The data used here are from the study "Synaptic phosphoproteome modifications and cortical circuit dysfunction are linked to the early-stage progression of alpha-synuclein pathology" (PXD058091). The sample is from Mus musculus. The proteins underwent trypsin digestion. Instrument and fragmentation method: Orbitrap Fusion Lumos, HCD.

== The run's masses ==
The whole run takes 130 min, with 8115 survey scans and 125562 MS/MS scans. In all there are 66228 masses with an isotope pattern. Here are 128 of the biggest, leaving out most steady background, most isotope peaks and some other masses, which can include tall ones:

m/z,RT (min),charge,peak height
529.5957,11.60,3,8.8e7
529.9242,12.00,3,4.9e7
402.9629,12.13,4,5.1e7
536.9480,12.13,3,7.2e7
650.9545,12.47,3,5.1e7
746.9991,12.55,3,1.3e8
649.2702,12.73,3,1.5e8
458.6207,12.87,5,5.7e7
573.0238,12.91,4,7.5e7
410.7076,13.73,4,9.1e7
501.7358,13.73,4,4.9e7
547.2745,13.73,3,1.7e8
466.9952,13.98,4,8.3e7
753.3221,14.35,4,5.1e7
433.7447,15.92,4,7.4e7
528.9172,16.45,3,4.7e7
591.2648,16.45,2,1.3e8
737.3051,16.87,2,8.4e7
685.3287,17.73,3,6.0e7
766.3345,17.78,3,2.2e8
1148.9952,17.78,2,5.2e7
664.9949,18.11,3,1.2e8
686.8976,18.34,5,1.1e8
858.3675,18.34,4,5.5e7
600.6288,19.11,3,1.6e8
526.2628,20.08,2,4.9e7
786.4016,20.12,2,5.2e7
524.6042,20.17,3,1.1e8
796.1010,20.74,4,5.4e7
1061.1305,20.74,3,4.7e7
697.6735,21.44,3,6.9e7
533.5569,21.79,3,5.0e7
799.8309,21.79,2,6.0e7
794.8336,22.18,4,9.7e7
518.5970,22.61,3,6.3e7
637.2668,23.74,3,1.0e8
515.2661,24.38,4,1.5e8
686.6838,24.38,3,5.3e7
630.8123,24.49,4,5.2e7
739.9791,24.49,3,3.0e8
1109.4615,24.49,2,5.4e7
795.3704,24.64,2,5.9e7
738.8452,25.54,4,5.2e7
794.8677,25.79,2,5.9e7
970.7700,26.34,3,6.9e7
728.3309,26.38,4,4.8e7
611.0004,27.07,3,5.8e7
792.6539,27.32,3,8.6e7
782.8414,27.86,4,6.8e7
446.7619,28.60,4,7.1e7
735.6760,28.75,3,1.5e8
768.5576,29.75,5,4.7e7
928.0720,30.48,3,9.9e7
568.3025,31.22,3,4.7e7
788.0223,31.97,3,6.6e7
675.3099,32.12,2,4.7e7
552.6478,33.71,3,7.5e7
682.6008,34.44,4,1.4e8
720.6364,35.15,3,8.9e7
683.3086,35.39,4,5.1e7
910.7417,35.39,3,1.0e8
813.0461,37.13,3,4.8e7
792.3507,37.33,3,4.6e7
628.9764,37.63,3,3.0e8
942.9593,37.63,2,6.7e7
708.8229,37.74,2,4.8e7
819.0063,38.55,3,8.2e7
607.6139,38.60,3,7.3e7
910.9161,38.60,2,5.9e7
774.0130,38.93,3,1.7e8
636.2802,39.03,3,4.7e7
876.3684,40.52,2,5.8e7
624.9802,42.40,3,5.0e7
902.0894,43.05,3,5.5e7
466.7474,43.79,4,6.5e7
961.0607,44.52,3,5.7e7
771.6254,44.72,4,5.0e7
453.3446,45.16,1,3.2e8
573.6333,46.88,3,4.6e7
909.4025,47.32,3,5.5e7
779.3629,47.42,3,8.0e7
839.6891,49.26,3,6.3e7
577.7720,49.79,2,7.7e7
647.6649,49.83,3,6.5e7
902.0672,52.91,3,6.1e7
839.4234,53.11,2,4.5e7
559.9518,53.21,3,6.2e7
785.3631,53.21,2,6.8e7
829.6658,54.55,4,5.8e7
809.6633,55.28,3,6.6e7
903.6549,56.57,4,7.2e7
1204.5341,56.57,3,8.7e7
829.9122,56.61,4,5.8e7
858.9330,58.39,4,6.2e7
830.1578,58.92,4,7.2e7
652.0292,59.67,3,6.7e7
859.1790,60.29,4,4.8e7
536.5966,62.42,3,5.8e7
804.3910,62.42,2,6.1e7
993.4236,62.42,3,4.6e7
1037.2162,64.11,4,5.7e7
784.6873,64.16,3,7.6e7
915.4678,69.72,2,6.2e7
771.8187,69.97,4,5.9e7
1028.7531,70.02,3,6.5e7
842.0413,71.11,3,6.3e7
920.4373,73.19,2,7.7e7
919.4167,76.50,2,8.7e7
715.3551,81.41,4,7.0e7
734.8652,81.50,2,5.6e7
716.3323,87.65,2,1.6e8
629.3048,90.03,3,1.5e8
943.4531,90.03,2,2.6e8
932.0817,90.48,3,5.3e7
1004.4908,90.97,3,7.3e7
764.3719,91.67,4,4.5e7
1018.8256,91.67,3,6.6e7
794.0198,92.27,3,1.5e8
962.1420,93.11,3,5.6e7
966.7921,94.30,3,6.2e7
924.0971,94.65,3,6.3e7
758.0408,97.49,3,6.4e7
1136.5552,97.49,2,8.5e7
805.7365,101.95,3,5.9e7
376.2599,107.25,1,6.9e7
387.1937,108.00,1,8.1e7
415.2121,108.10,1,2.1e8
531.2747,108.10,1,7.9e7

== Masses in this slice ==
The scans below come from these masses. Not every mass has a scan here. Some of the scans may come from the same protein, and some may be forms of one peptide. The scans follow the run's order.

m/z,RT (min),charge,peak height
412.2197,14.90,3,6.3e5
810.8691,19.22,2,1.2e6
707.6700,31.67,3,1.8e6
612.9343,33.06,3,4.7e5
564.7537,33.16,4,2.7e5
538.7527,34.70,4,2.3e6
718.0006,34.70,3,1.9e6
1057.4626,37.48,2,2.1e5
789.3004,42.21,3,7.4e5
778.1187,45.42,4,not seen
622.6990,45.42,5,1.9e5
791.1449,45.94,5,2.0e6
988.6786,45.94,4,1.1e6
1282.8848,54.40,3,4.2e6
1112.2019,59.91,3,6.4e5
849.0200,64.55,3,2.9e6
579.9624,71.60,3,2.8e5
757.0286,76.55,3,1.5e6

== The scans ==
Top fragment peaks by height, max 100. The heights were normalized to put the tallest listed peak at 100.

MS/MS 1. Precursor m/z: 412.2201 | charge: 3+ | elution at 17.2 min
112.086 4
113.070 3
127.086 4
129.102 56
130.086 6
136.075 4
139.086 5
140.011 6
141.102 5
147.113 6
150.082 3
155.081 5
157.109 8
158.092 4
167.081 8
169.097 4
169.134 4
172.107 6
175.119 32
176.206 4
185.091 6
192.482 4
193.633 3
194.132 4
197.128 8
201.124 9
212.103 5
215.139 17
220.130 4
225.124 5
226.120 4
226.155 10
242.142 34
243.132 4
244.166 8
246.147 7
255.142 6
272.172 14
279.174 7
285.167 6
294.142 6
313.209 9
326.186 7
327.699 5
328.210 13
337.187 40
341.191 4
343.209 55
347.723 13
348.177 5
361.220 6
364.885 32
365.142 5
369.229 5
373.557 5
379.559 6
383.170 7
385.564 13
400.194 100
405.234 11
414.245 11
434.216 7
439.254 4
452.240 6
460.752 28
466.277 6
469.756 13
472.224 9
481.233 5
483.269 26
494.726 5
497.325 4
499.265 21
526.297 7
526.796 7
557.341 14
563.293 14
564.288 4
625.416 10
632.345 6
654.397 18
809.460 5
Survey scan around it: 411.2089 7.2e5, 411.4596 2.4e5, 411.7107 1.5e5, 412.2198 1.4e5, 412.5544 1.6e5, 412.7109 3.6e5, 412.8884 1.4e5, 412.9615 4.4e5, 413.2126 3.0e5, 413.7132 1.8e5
Putative IDs:
1. RRTS[Phospho]PPVSVR | 90%
2. RRT[Phospho]SPPVSVR | 10%
Interpreted peaks under the best match:
m/z 112.086: imm(R-NH3)
m/z 157.109: b(2)++
m/z 158.092: y(1)-NH3+
m/z 172.107: y(3)-H2O++
m/z 175.119: y(1)+
m/z 242.142: b(4)-H3PO4++
m/z 279.174: y(5)++
m/z 313.209: b(2)+
m/z 327.699: y(6)++
m/z 343.209: y(3)-H2O+
m/z 361.220: y(3)+
m/z 379.559: precursor-H3PO4+++
m/z 472.224: b(8)-H2O++
m/z 481.233: b(8)++
m/z 557.341: y(5)+
m/z 654.397: y(6)+

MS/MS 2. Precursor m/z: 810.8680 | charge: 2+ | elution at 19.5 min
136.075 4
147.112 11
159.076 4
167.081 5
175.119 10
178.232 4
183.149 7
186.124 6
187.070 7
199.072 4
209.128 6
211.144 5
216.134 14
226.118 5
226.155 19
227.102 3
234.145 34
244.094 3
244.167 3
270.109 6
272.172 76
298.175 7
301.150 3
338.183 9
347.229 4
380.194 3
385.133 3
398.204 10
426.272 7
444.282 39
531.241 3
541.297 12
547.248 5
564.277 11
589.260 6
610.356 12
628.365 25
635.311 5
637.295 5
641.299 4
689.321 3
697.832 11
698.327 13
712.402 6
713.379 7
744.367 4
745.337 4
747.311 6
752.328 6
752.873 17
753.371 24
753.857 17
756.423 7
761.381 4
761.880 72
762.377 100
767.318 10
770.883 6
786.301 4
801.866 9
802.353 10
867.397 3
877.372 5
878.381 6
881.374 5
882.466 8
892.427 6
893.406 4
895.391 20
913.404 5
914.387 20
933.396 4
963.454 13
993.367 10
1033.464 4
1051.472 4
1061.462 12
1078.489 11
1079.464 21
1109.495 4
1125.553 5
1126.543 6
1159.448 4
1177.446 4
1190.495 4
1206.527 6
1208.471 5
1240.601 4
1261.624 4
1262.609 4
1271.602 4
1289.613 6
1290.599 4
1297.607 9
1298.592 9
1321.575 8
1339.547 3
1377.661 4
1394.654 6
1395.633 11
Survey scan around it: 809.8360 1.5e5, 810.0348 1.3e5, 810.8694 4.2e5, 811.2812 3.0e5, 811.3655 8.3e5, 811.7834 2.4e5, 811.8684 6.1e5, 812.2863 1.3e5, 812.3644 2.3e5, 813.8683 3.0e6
Putative IDs:
1. NGKDQDAEQAPEYR | 99%
Interpreted peaks:
m/z 136.075: imm(Y)
m/z 175.119: y(1)+
m/z 272.172: a(3)+
m/z 301.150: int GKD
m/z 338.183: y(2)+
m/z 531.241: y(9)-NH3++
m/z 547.248: y(4)-NH3+
m/z 564.277: y(4)+
m/z 635.311: y(5)+
m/z 745.337: y(13)-NH3++
m/z 753.857: y(13)++
m/z 801.866: precursor-H2O++
m/z 802.353: precursor-NH3++
m/z 892.427: y(7)+
m/z 963.454: y(8)+
m/z 1061.462: y(9)-NH3+
m/z 1078.489: y(9)+
m/z 1206.527: y(10)+
m/z 1321.575: y(11)+

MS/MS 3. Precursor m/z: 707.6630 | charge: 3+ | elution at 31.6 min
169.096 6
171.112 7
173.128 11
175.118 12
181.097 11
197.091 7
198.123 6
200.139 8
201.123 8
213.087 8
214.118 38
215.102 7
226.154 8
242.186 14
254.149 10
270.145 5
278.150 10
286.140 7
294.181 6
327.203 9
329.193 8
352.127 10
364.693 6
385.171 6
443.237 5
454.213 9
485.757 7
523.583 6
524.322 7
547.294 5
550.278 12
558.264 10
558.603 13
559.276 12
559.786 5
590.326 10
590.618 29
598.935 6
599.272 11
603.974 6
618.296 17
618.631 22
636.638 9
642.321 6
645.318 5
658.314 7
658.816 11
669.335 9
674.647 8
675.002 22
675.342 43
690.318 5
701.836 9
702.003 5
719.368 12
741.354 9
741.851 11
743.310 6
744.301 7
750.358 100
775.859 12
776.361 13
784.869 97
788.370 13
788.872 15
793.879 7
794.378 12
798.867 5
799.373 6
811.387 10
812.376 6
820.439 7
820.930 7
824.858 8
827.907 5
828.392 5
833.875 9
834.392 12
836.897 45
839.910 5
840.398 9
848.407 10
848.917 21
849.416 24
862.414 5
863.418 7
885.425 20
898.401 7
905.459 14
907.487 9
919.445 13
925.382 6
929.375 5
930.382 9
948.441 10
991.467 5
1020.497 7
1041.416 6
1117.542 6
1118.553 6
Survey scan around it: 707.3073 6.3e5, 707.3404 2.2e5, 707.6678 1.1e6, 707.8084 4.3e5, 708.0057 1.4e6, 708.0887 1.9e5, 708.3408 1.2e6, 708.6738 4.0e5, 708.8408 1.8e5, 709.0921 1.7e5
Putative IDs:
1. LGT[Phospho]PPGGGAAGKEHGNSVC[Carbamidomethyl]FK | 90%
Interpreted peaks:
m/z 171.112: b(2)+
m/z 254.149: b(3)-H3PO4+
m/z 294.181: y(2)+
m/z 352.127: b(3)+
m/z 454.213: y(3)+
m/z 590.618: y(18)+++
m/z 658.314: y(12)-H2O++
m/z 658.816: y(12)-H2O++ isotope
m/z 675.002: precursor-H3PO4+++
m/z 675.342: precursor-H3PO4+++ isotope
m/z 788.370: y(16)++
m/z 788.872: y(16)++ isotope
m/z 828.392: y(17)-NH3++
m/z 836.897: y(17)++
m/z 885.425: y(18)++
m/z 948.441: y(8)+

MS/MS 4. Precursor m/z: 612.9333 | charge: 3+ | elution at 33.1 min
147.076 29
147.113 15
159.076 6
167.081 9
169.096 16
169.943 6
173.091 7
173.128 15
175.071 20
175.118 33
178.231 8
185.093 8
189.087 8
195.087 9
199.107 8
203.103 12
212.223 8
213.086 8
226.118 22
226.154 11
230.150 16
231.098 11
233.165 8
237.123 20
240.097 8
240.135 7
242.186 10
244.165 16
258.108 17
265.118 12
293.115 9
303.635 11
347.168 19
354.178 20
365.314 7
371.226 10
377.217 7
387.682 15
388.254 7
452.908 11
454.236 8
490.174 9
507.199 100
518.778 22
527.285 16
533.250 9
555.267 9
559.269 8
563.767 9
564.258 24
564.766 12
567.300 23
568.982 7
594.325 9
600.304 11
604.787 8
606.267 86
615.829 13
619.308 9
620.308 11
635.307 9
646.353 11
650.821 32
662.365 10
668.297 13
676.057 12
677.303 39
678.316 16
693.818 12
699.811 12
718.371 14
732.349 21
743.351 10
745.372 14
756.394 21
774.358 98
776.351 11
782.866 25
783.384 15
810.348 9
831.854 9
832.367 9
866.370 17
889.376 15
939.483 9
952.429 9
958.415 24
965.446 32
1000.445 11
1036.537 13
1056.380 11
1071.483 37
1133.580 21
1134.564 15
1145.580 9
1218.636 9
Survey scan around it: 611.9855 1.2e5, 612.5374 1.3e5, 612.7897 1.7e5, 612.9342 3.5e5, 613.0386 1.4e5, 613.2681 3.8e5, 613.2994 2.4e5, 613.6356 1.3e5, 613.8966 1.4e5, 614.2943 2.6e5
Putative IDs:
1. SSTYTKLS[Phospho]DPAVC[Carbamidomethyl]GDR | 99%
Interpreted peaks:
m/z 147.076: a(2)+
m/z 169.096: int PA
m/z 175.071: b(2)+
m/z 175.118: y(1)+
m/z 185.093: int DP-CO
m/z 189.087: int ST
m/z 213.086: int DP
m/z 230.150: int TK
m/z 237.123: int TY-CO
m/z 242.186: int KL
m/z 258.108: b(3)-H2O+
m/z 265.118: int TY
m/z 303.635: y(5)++
m/z 347.168: y(3)+
m/z 387.682: y(7)++
m/z 490.174: y(4)-NH3+
m/z 507.199: y(4)+
m/z 606.267: y(5)+
m/z 650.821: y(12)-H3PO4++
m/z 677.303: y(6)+
m/z 699.811: y(12)++
m/z 732.349: y(13)-H3PO4++
m/z 774.358: y(7)+
m/z 866.370: y(15)-H2O++
m/z 889.376: y(8)+
m/z 958.415: y(9)-H3PO4+
m/z 1056.380: y(9)+
m/z 1071.483: y(10)-H3PO4+

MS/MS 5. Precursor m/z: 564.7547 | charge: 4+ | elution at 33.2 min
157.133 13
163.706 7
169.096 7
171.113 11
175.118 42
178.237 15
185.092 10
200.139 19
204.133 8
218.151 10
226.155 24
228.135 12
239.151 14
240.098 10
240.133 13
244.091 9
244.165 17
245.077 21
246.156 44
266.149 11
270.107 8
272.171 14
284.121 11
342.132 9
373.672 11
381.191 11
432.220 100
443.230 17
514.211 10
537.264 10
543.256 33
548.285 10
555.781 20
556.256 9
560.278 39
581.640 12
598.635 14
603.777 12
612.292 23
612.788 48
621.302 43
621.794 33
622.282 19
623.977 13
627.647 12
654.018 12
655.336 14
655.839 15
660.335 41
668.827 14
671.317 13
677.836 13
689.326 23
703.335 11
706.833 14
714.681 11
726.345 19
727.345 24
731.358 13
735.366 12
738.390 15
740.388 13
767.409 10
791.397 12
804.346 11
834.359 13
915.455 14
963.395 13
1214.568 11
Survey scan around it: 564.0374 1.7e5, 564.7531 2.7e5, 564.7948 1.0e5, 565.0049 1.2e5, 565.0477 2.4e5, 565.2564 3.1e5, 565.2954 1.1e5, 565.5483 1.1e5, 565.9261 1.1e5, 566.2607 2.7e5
Putative IDs:
1. QKGSYLTHEAS[Phospho]GLDEQGEAR | 55%
2. QKGSYLT[Phospho]HEASGLDEQGEAR | 25%
3. QKGS[Phospho]YLTHEASGLDEQGEAR | 10%
Interpreted peaks under the best match:
m/z 171.113: int GL
m/z 175.118: y(1)+
m/z 239.151: b(2)-H2O+
m/z 240.133: b(2)-NH3+
m/z 245.077: int DE
m/z 246.156: y(2)+
m/z 381.191: b(7)-NH3++
m/z 432.220: y(4)+
m/z 543.256: y(5)-NH3+
m/z 560.278: y(5)+
m/z 621.302: b(12)-H3PO4++
m/z 622.282: y(12)-H3PO4++
m/z 660.335: b(6)-NH3+
m/z 677.836: b(13)-H3PO4++
m/z 689.326: y(6)+
m/z 804.346: y(7)+
m/z 963.395: y(17)-NH3++

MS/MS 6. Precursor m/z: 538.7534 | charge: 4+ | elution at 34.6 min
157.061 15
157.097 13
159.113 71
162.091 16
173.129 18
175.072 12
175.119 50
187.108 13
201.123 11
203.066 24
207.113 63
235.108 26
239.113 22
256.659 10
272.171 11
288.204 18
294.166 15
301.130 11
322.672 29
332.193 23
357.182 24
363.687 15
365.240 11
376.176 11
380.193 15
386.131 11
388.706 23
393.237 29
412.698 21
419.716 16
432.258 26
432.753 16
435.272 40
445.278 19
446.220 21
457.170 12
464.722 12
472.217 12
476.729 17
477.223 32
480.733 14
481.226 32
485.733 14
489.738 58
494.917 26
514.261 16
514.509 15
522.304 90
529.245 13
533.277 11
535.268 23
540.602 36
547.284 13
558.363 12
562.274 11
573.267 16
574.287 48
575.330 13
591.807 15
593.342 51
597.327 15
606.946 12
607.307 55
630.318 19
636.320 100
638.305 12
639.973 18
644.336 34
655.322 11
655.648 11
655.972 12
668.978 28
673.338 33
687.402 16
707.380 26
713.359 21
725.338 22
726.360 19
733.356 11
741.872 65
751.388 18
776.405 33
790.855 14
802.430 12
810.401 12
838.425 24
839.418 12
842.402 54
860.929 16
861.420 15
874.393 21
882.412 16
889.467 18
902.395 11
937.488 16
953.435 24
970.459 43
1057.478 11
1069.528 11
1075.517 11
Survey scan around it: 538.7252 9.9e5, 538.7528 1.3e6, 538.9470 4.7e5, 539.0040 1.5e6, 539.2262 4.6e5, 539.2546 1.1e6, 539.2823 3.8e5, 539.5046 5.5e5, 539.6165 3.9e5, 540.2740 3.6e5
Putative IDs:
1. FSVTHHYLVQES[Phospho]PDKER | 99%
Interpreted peaks:
m/z 175.119: y(1)+
m/z 207.113: a(2)+
m/z 235.108: b(2)+
m/z 322.672: y(5)++
m/z 357.182: y(6)-H3PO4++
m/z 376.176: int THH
m/z 432.258: y(3)+
m/z 485.733: y(8)-H3PO4++
m/z 514.261: precursor-H3PO4++++
m/z 514.509: precursor-H3PO4++++ isotope
m/z 535.268: y(9)-H3PO4++
m/z 547.284: y(4)+
m/z 573.267: y(13)+++
m/z 591.807: y(10)-H3PO4++
m/z 606.946: y(14)+++
m/z 639.973: y(15)+++
m/z 644.336: y(5)+
m/z 668.978: y(16)+++
m/z 673.338: y(11)-H3PO4++
m/z 713.359: y(6)-H3PO4+
m/z 741.872: y(12)-H3PO4++
m/z 790.855: y(12)++
m/z 810.401: y(13)-H3PO4++
m/z 842.402: y(7)-H3PO4+
m/z 860.929: y(14)-H3PO4++
m/z 970.459: y(8)-H3PO4+
m/z 1069.528: y(9)-H3PO4+
Further peaks fit a co-eluting peptide: RHVFGESDELIGQK (3+), giving b(2)+ 294.166, y(3)+ 332.193, b(3)+ 393.237, y(4)+ 445.278, y(5)+ 558.363, b(5)+ 597.327, y(6)+ 687.402, y(7)+ 802.430, y(8)+ 889.467, b(9)+ 1057.478

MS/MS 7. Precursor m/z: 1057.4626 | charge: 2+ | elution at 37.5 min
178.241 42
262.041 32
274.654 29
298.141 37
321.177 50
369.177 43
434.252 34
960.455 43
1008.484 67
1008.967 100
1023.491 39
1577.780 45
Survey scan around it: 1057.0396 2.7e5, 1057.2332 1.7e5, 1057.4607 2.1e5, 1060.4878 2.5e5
Putative IDs:
1. APEAAVSDDGKS[Phospho]DDELLSSK | 35%
2. APEAAVS[Phospho]DDGKSDDELLSSK | 25%
Interpreted peaks under the best match:
m/z 298.141: b(3)+
m/z 321.177: y(3)+
m/z 369.177: b(4)+
m/z 434.252: y(4)+
m/z 1008.484: precursor-H3PO4++
m/z 1023.491: b(11)-H2O+

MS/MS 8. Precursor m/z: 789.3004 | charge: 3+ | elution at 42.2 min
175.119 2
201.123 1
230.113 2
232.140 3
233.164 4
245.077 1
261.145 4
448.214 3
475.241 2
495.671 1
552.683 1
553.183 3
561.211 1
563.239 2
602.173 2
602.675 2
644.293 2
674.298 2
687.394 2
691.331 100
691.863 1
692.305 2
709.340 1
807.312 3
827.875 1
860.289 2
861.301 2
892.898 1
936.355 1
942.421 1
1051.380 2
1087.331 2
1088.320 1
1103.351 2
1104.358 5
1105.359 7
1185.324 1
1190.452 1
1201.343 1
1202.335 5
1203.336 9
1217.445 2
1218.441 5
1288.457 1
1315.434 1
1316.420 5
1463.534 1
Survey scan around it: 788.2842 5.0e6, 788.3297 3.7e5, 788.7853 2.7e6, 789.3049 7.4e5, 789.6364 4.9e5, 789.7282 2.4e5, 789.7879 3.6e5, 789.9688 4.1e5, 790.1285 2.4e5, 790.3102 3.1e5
Putative IDs:
1. FLESAAADVS[Phospho]DEDEDEDTDGR | 80%
2. FLES[Phospho]AAADVSDEDEDEDTDGR | 10%
Interpreted peaks under the best match:
m/z 175.119: y(1)+
m/z 232.140: y(2)+
m/z 233.164: a(2)+
m/z 448.214: y(4)+
m/z 563.239: y(5)+
m/z 807.312: y(7)+
m/z 936.355: y(8)+
m/z 1051.380: y(9)+
m/z 1463.534: y(13)-H3PO4+

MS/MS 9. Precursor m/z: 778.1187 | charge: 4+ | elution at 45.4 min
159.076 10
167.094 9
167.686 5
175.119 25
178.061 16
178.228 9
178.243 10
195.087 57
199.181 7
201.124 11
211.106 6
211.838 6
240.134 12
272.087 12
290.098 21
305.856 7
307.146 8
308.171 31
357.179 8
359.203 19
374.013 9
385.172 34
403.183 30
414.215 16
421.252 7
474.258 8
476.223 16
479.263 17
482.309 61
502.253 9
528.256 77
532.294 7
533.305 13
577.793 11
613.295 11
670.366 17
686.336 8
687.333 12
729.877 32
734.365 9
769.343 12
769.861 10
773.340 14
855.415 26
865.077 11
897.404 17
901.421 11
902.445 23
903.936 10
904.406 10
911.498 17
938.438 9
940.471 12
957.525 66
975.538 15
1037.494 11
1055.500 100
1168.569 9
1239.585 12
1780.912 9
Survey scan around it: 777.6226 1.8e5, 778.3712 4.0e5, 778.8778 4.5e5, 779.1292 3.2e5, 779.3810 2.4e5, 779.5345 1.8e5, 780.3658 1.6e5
Putative IDs:
1. GHLLLDSDERPS[Phospho]PEEEEGKQIHTGSLR | 65%
2. GHLLLDS[Phospho]DERPSPEEEEGKQIHTGSLR | 20%
Interpreted peaks under the best match:
m/z 167.094: a(2)+
m/z 175.119: y(1)+
m/z 195.087: b(2)+
m/z 308.171: b(3)+
m/z 421.252: b(4)+
m/z 533.305: y(5)+
m/z 670.366: y(6)+
m/z 855.415: y(15)++
m/z 911.498: y(8)+
m/z 1239.585: y(22)-H3PO4++

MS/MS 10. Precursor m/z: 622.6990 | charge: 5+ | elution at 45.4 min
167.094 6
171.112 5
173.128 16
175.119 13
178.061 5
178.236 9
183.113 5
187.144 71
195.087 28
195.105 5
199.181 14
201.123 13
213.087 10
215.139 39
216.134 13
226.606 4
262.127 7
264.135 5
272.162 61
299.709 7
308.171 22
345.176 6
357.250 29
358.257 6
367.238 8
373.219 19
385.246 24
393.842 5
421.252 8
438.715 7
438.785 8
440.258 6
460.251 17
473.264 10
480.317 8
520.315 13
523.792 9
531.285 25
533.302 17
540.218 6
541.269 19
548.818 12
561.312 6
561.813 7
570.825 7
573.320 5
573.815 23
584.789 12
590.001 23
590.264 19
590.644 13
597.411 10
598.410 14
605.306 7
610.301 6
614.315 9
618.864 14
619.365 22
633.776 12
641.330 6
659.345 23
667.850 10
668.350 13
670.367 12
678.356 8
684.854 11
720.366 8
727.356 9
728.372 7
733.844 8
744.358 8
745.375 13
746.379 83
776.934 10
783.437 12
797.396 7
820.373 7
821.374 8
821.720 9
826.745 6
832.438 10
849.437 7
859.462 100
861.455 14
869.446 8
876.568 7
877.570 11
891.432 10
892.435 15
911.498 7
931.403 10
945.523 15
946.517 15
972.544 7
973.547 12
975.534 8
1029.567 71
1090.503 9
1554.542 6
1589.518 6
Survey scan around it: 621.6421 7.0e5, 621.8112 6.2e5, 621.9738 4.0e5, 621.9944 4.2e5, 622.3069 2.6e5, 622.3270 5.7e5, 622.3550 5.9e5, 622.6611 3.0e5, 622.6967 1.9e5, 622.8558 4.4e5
Putative IDs:
1. GHLLLDSDERPS[Phospho]PEEEEGKQIHTGSLR | 50%
2. GHLLLDS[Phospho]DERPSPEEEEGKQIHTGSLR | 40%
Interpreted peaks under the best match:
m/z 167.094: a(2)+
m/z 175.119: y(1)+
m/z 195.087: b(2)+
m/z 308.171: b(3)+
m/z 421.252: b(4)+
m/z 533.302: y(5)+
m/z 548.818: y(10)++
m/z 670.367: y(6)+
m/z 783.437: y(7)+
m/z 911.498: y(8)+
Further peaks fit a co-eluting peptide: TLGIISQASTPR (2+), giving b(2)+ 215.139, b(3)+ 272.162, y(3)+ 373.219, b(4)+ 385.246, y(4)+ 460.251, y(5)+ 531.285, y(6)+ 659.345, y(7)+ 746.379, y(8)+ 859.462, y(9)+ 972.544, y(10)+ 1029.567

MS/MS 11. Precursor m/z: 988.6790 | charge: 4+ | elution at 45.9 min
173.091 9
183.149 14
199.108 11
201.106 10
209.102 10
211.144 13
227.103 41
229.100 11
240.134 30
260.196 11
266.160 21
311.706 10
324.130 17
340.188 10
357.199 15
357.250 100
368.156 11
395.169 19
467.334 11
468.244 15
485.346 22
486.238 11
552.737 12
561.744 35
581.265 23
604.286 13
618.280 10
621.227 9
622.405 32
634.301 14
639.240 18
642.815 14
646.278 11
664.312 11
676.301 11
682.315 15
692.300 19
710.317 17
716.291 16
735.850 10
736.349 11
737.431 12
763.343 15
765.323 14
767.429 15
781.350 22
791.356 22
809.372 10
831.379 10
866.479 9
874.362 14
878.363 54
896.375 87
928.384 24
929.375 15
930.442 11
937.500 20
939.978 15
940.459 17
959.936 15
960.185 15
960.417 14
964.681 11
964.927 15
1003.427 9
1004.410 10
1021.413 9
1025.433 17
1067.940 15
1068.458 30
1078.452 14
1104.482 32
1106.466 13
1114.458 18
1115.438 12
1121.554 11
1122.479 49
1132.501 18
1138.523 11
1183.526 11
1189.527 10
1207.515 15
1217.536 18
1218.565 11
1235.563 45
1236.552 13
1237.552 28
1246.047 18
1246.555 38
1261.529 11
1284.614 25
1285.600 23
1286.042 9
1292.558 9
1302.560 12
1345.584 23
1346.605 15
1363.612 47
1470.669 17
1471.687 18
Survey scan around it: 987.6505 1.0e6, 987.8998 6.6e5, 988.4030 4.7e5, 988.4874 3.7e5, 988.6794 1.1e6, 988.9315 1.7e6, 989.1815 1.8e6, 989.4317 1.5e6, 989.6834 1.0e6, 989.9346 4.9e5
Putative IDs:
1. EKEDAHADPEIQPMKEDDGTFGEYS[Phospho]DAEDHKPLK | 99%
Interpreted peaks:
m/z 183.149: int PL-CO
m/z 199.108: int PE-CO
m/z 201.106: int PM-CO
m/z 209.102: int AH
m/z 211.144: int PL
m/z 227.103: int PE
m/z 229.100: int PM
m/z 240.134: b(2)-H2O+
m/z 260.196: y(2)+
m/z 266.160: int HK
m/z 311.706: y(5)++
m/z 324.130: int DAH
m/z 340.188: int PEI
m/z 357.199: int PMK
m/z 357.250: y(3)+
m/z 395.169: int DAHA
m/z 467.334: y(4)-H2O+
m/z 468.244: int PEIQ
m/z 485.346: y(4)+
m/z 486.238: int PMKE
m/z 552.737: b(10)-H2O++
m/z 561.744: b(10)++
m/z 618.280: b(11)++
m/z 622.405: y(5)+
m/z 642.815: y(11)-H3PO4++
m/z 682.315: b(12)++
m/z 692.300: b(6)-H2O+
m/z 710.317: b(6)+
m/z 716.291: int PMKEDD
m/z 735.850: y(13)-H3PO4++
m/z 736.349: y(13)-H3PO4++ isotope
m/z 737.431: y(6)+
m/z 763.343: b(7)-H2O+
m/z 781.350: b(7)+
m/z 809.372: y(14)-H3PO4++
m/z 866.479: y(7)+
m/z 878.363: b(8)-H2O+
m/z 896.375: b(8)+
m/z 928.384: y(16)-H2O++
m/z 937.500: y(8)+
m/z 1003.427: y(18)-H3PO4++
m/z 1068.458: b(19)++
m/z 1121.554: y(10)-H3PO4+
m/z 1122.479: b(10)+
m/z 1183.526: b(21)-H2O++
m/z 1217.536: b(11)-H2O+
m/z 1235.563: b(11)+
m/z 1246.047: y(22)-H3PO4++
m/z 1246.555: y(22)-H3PO4++ isotope
m/z 1284.614: y(11)-H3PO4+
m/z 1286.042: y(22)-H2O++
m/z 1345.584: b(12)-H2O+
m/z 1346.605: b(12)-NH3+
m/z 1363.612: b(12)+
m/z 1470.669: y(13)-H3PO4+

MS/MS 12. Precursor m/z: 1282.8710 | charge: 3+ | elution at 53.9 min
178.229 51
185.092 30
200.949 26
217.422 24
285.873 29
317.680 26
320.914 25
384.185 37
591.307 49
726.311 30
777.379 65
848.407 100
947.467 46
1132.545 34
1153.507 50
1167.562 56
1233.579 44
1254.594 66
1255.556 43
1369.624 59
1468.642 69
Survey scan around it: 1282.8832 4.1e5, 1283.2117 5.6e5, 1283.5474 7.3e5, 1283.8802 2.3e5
Putative IDs:
1. LSDPAVC[Carbamidomethyl]GDRQPGDPSNTS[Phospho]AEDGADSGYVAADDTLSR | 25%
2. LSDPAVC[Carbamidomethyl]GDRQPGDPS[Phospho]NTSAEDGADSGYVAADDTLSR | 20%
3. LSDPAVC[Carbamidomethyl]GDRQPGDPSNT[Phospho]SAEDGADSGYVAADDTLSR | 10%
Interpreted peaks under the best match:
m/z 185.092: int PS
m/z 591.307: y(5)+
m/z 726.311: b(14)-NH3++
m/z 777.379: y(7)+
m/z 848.407: y(8)+
m/z 947.467: y(9)+
m/z 1167.562: y(11)+
m/z 1254.594: y(12)+
m/z 1369.624: y(13)+
m/z 1468.642: b(14)+

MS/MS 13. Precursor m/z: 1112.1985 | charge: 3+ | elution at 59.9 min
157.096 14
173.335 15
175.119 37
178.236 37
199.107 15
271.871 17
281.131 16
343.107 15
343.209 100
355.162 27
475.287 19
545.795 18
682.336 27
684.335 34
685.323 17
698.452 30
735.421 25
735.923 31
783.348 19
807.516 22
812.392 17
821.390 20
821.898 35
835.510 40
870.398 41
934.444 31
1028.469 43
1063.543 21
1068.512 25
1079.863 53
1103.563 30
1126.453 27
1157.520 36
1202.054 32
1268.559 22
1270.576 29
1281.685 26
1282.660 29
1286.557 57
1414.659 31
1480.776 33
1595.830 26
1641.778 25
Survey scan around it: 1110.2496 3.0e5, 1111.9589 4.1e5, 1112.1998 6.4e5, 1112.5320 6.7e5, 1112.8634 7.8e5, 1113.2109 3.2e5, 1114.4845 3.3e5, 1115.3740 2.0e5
Putative IDs:
1. KLETLLHSMEVAQNGVAKEEGTGESAGGS[Phospho]PAR isolated at M+1 | 70%
2. KLETLLHSMEVAQNGVAKEEGTGES[Phospho]AGGSPAR isolated at M+1 | 15%
Interpreted peaks under the best match:
m/z 157.096: int GV
m/z 175.119: y(1)+
m/z 343.209: y(3)+
m/z 684.335: y(8)-H3PO4+
m/z 698.452: b(6)+
m/z 783.348: y(16)-H2O++
m/z 821.390: y(18)-H3PO4++
m/z 821.898: y(18)-H3PO4++ isotope
m/z 835.510: b(7)+
m/z 870.398: y(18)++
m/z 1028.469: y(12)-H3PO4+
m/z 1126.453: y(12)+
m/z 1157.520: y(13)-H3PO4+
m/z 1281.685: b(11)+
m/z 1286.557: y(14)-H3PO4+
m/z 1414.659: y(15)-H3PO4+
m/z 1480.776: b(13)+
m/z 1641.778: y(18)-H3PO4+

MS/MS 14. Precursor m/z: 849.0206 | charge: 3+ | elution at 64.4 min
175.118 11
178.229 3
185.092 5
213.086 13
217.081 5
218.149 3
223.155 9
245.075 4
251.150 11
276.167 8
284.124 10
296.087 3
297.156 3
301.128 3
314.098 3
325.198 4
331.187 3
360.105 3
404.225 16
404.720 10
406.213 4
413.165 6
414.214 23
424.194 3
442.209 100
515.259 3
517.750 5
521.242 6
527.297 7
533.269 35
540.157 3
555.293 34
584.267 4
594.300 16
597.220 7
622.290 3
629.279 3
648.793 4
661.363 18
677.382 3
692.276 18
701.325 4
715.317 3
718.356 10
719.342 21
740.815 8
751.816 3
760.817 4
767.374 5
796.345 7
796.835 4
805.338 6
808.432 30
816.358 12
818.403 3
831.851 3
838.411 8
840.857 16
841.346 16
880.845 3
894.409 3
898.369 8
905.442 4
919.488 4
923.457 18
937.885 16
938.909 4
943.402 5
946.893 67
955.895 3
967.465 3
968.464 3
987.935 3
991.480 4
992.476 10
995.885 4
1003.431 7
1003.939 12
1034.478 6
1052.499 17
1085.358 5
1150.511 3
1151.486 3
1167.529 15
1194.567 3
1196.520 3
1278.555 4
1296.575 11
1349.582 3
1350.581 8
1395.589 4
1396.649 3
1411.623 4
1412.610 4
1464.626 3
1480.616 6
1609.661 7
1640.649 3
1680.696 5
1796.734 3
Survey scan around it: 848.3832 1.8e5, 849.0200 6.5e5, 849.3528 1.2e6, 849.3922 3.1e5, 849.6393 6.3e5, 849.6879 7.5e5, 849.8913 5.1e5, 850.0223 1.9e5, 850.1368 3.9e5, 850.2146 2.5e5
Putative IDs: no confident match

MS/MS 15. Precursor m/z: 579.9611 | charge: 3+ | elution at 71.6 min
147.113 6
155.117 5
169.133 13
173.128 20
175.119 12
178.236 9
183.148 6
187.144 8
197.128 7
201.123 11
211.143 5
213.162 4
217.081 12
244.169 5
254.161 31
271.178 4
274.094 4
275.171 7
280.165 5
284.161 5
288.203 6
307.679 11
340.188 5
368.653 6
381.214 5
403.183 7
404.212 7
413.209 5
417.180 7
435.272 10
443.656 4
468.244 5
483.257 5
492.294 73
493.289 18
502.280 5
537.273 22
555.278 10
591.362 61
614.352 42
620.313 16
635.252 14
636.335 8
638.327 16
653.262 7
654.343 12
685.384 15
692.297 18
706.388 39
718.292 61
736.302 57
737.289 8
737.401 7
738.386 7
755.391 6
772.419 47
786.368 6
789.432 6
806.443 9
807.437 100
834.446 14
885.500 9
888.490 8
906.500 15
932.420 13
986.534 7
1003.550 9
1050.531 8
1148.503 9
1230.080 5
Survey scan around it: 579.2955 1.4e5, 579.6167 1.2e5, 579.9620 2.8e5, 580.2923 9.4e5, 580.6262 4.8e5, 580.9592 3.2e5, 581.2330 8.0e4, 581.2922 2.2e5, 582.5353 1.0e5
Putative IDs:
1. SLSS[Phospho]PTVTLSAPLEGAK | 65%
2. SLS[Phospho]SPTVTLSAPLEGAK | 15%
3. S[Phospho]LSSPTVTLSAPLEGAK | 10%
Interpreted peaks under the best match:
m/z 147.113: y(1)+
m/z 173.128: a(2)+
m/z 201.123: b(2)+
m/z 275.171: y(3)+
m/z 307.679: y(6)++
m/z 340.188: int PLE
m/z 404.212: y(4)+
m/z 468.244: int PLEGA
m/z 555.278: b(6)-H3PO4+
m/z 614.352: y(6)+
m/z 635.252: b(6)-H2O+
m/z 653.262: b(6)+
m/z 654.343: b(7)-H3PO4+
m/z 685.384: y(7)+
m/z 755.391: b(8)-H3PO4+
m/z 772.419: y(8)+
m/z 885.500: y(9)+

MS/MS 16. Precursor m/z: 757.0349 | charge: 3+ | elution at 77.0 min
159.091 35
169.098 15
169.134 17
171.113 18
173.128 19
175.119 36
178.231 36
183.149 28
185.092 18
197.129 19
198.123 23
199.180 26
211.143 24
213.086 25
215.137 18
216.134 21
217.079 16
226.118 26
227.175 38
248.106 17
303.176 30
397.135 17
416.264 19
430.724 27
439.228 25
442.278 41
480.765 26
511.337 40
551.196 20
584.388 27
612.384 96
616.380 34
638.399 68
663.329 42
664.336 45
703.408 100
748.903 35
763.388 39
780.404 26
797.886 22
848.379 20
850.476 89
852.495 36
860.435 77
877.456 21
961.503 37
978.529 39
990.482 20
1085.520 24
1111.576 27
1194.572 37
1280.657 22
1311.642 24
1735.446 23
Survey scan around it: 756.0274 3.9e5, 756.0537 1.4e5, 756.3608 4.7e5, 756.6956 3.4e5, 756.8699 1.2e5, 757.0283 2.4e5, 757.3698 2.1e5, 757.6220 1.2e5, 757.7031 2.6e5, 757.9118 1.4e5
Putative IDs:
1. RLQITPDS[Phospho]NGEQFSSLIQR | 90%
2. RLQIT[Phospho]PDSNGEQFSSLIQR | 5%
Interpreted peaks under the best match:
m/z 175.119: y(1)+
m/z 303.176: y(2)+
m/z 416.264: y(3)+
m/z 480.765: y(8)-H2O++
m/z 511.337: b(4)+
m/z 584.388: a(5)+
m/z 612.384: b(5)+
m/z 616.380: y(5)+
m/z 703.408: y(6)+
m/z 850.476: y(7)+
m/z 961.503: y(8)-NH3+
m/z 978.529: y(8)+

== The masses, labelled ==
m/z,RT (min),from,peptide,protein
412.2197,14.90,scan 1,RRTS[Phospho]PPVSVR (site uncertain),Snph
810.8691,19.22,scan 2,NGKDQDAEQAPEYR,Mog
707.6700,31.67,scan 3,LGT[Phospho]PPGGGAAGKEHGNSVC[Carbamidomethyl]FK,Hcn1
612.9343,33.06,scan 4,SSTYTKLS[Phospho]DPAVC[Carbamidomethyl]GDR,Snph
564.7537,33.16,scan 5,QKGSYLTHEAS[Phospho]GLDEQGEAR (site uncertain),Cadm4
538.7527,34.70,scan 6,FSVTHHYLVQES[Phospho]PDKER,Rab3gap1
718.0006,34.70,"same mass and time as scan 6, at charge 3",FSVTHHYLVQES[Phospho]PDKER,Rab3gap1
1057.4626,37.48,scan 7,APEAAVSDDGKS[Phospho]DDELLSSK (only a guess),"Nav1, if the peptide is right"
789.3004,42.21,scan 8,FLESAAADVS[Phospho]DEDEDEDTDGR (site uncertain),Strn
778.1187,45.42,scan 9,GHLLLDSDERPS[Phospho]PEEEEGKQIHTGSLR (site uncertain),Abcc5
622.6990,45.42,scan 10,GHLLLDSDERPS[Phospho]PEEEEGKQIHTGSLR (site uncertain),Abcc5
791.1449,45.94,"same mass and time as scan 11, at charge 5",EKEDAHADPEIQPMKEDDGTFGEYS[Phospho]DAEDHKPLK,Nrcam
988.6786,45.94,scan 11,EKEDAHADPEIQPMKEDDGTFGEYS[Phospho]DAEDHKPLK,Nrcam
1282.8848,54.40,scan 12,LSDPAVC[Carbamidomethyl]GDRQPGDPSNTS[Phospho]AEDGADSGYVAADDTLSR (only a guess),"Snph, if the peptide is right"
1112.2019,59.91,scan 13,KLETLLHSMEVAQNGVAKEEGTGESAGGS[Phospho]PAR isolated at M+1 (site uncertain),Snph
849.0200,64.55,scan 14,no label,-
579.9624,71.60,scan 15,SLSS[Phospho]PTVTLSAPLEGAK (site uncertain),Nedd4l
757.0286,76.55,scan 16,RLQITPDS[Phospho]NGEQFSSLIQR (site uncertain),Nedd4l

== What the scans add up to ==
- Scans 1, 4 and 13: 3 peptides of Syntaphilin (Snph, Q80U23). These scans cover residues 17-26, 176-207 and 212-227 of its 495 residues. Scan 12 may belong here too.
- Scans 15 and 16: 2 peptides of E3 ubiquitin-protein ligase NEDD4-like (Nedd4l, Q8CFI0). These scans cover residues 343-361 and 475-491 of its 1004 residues.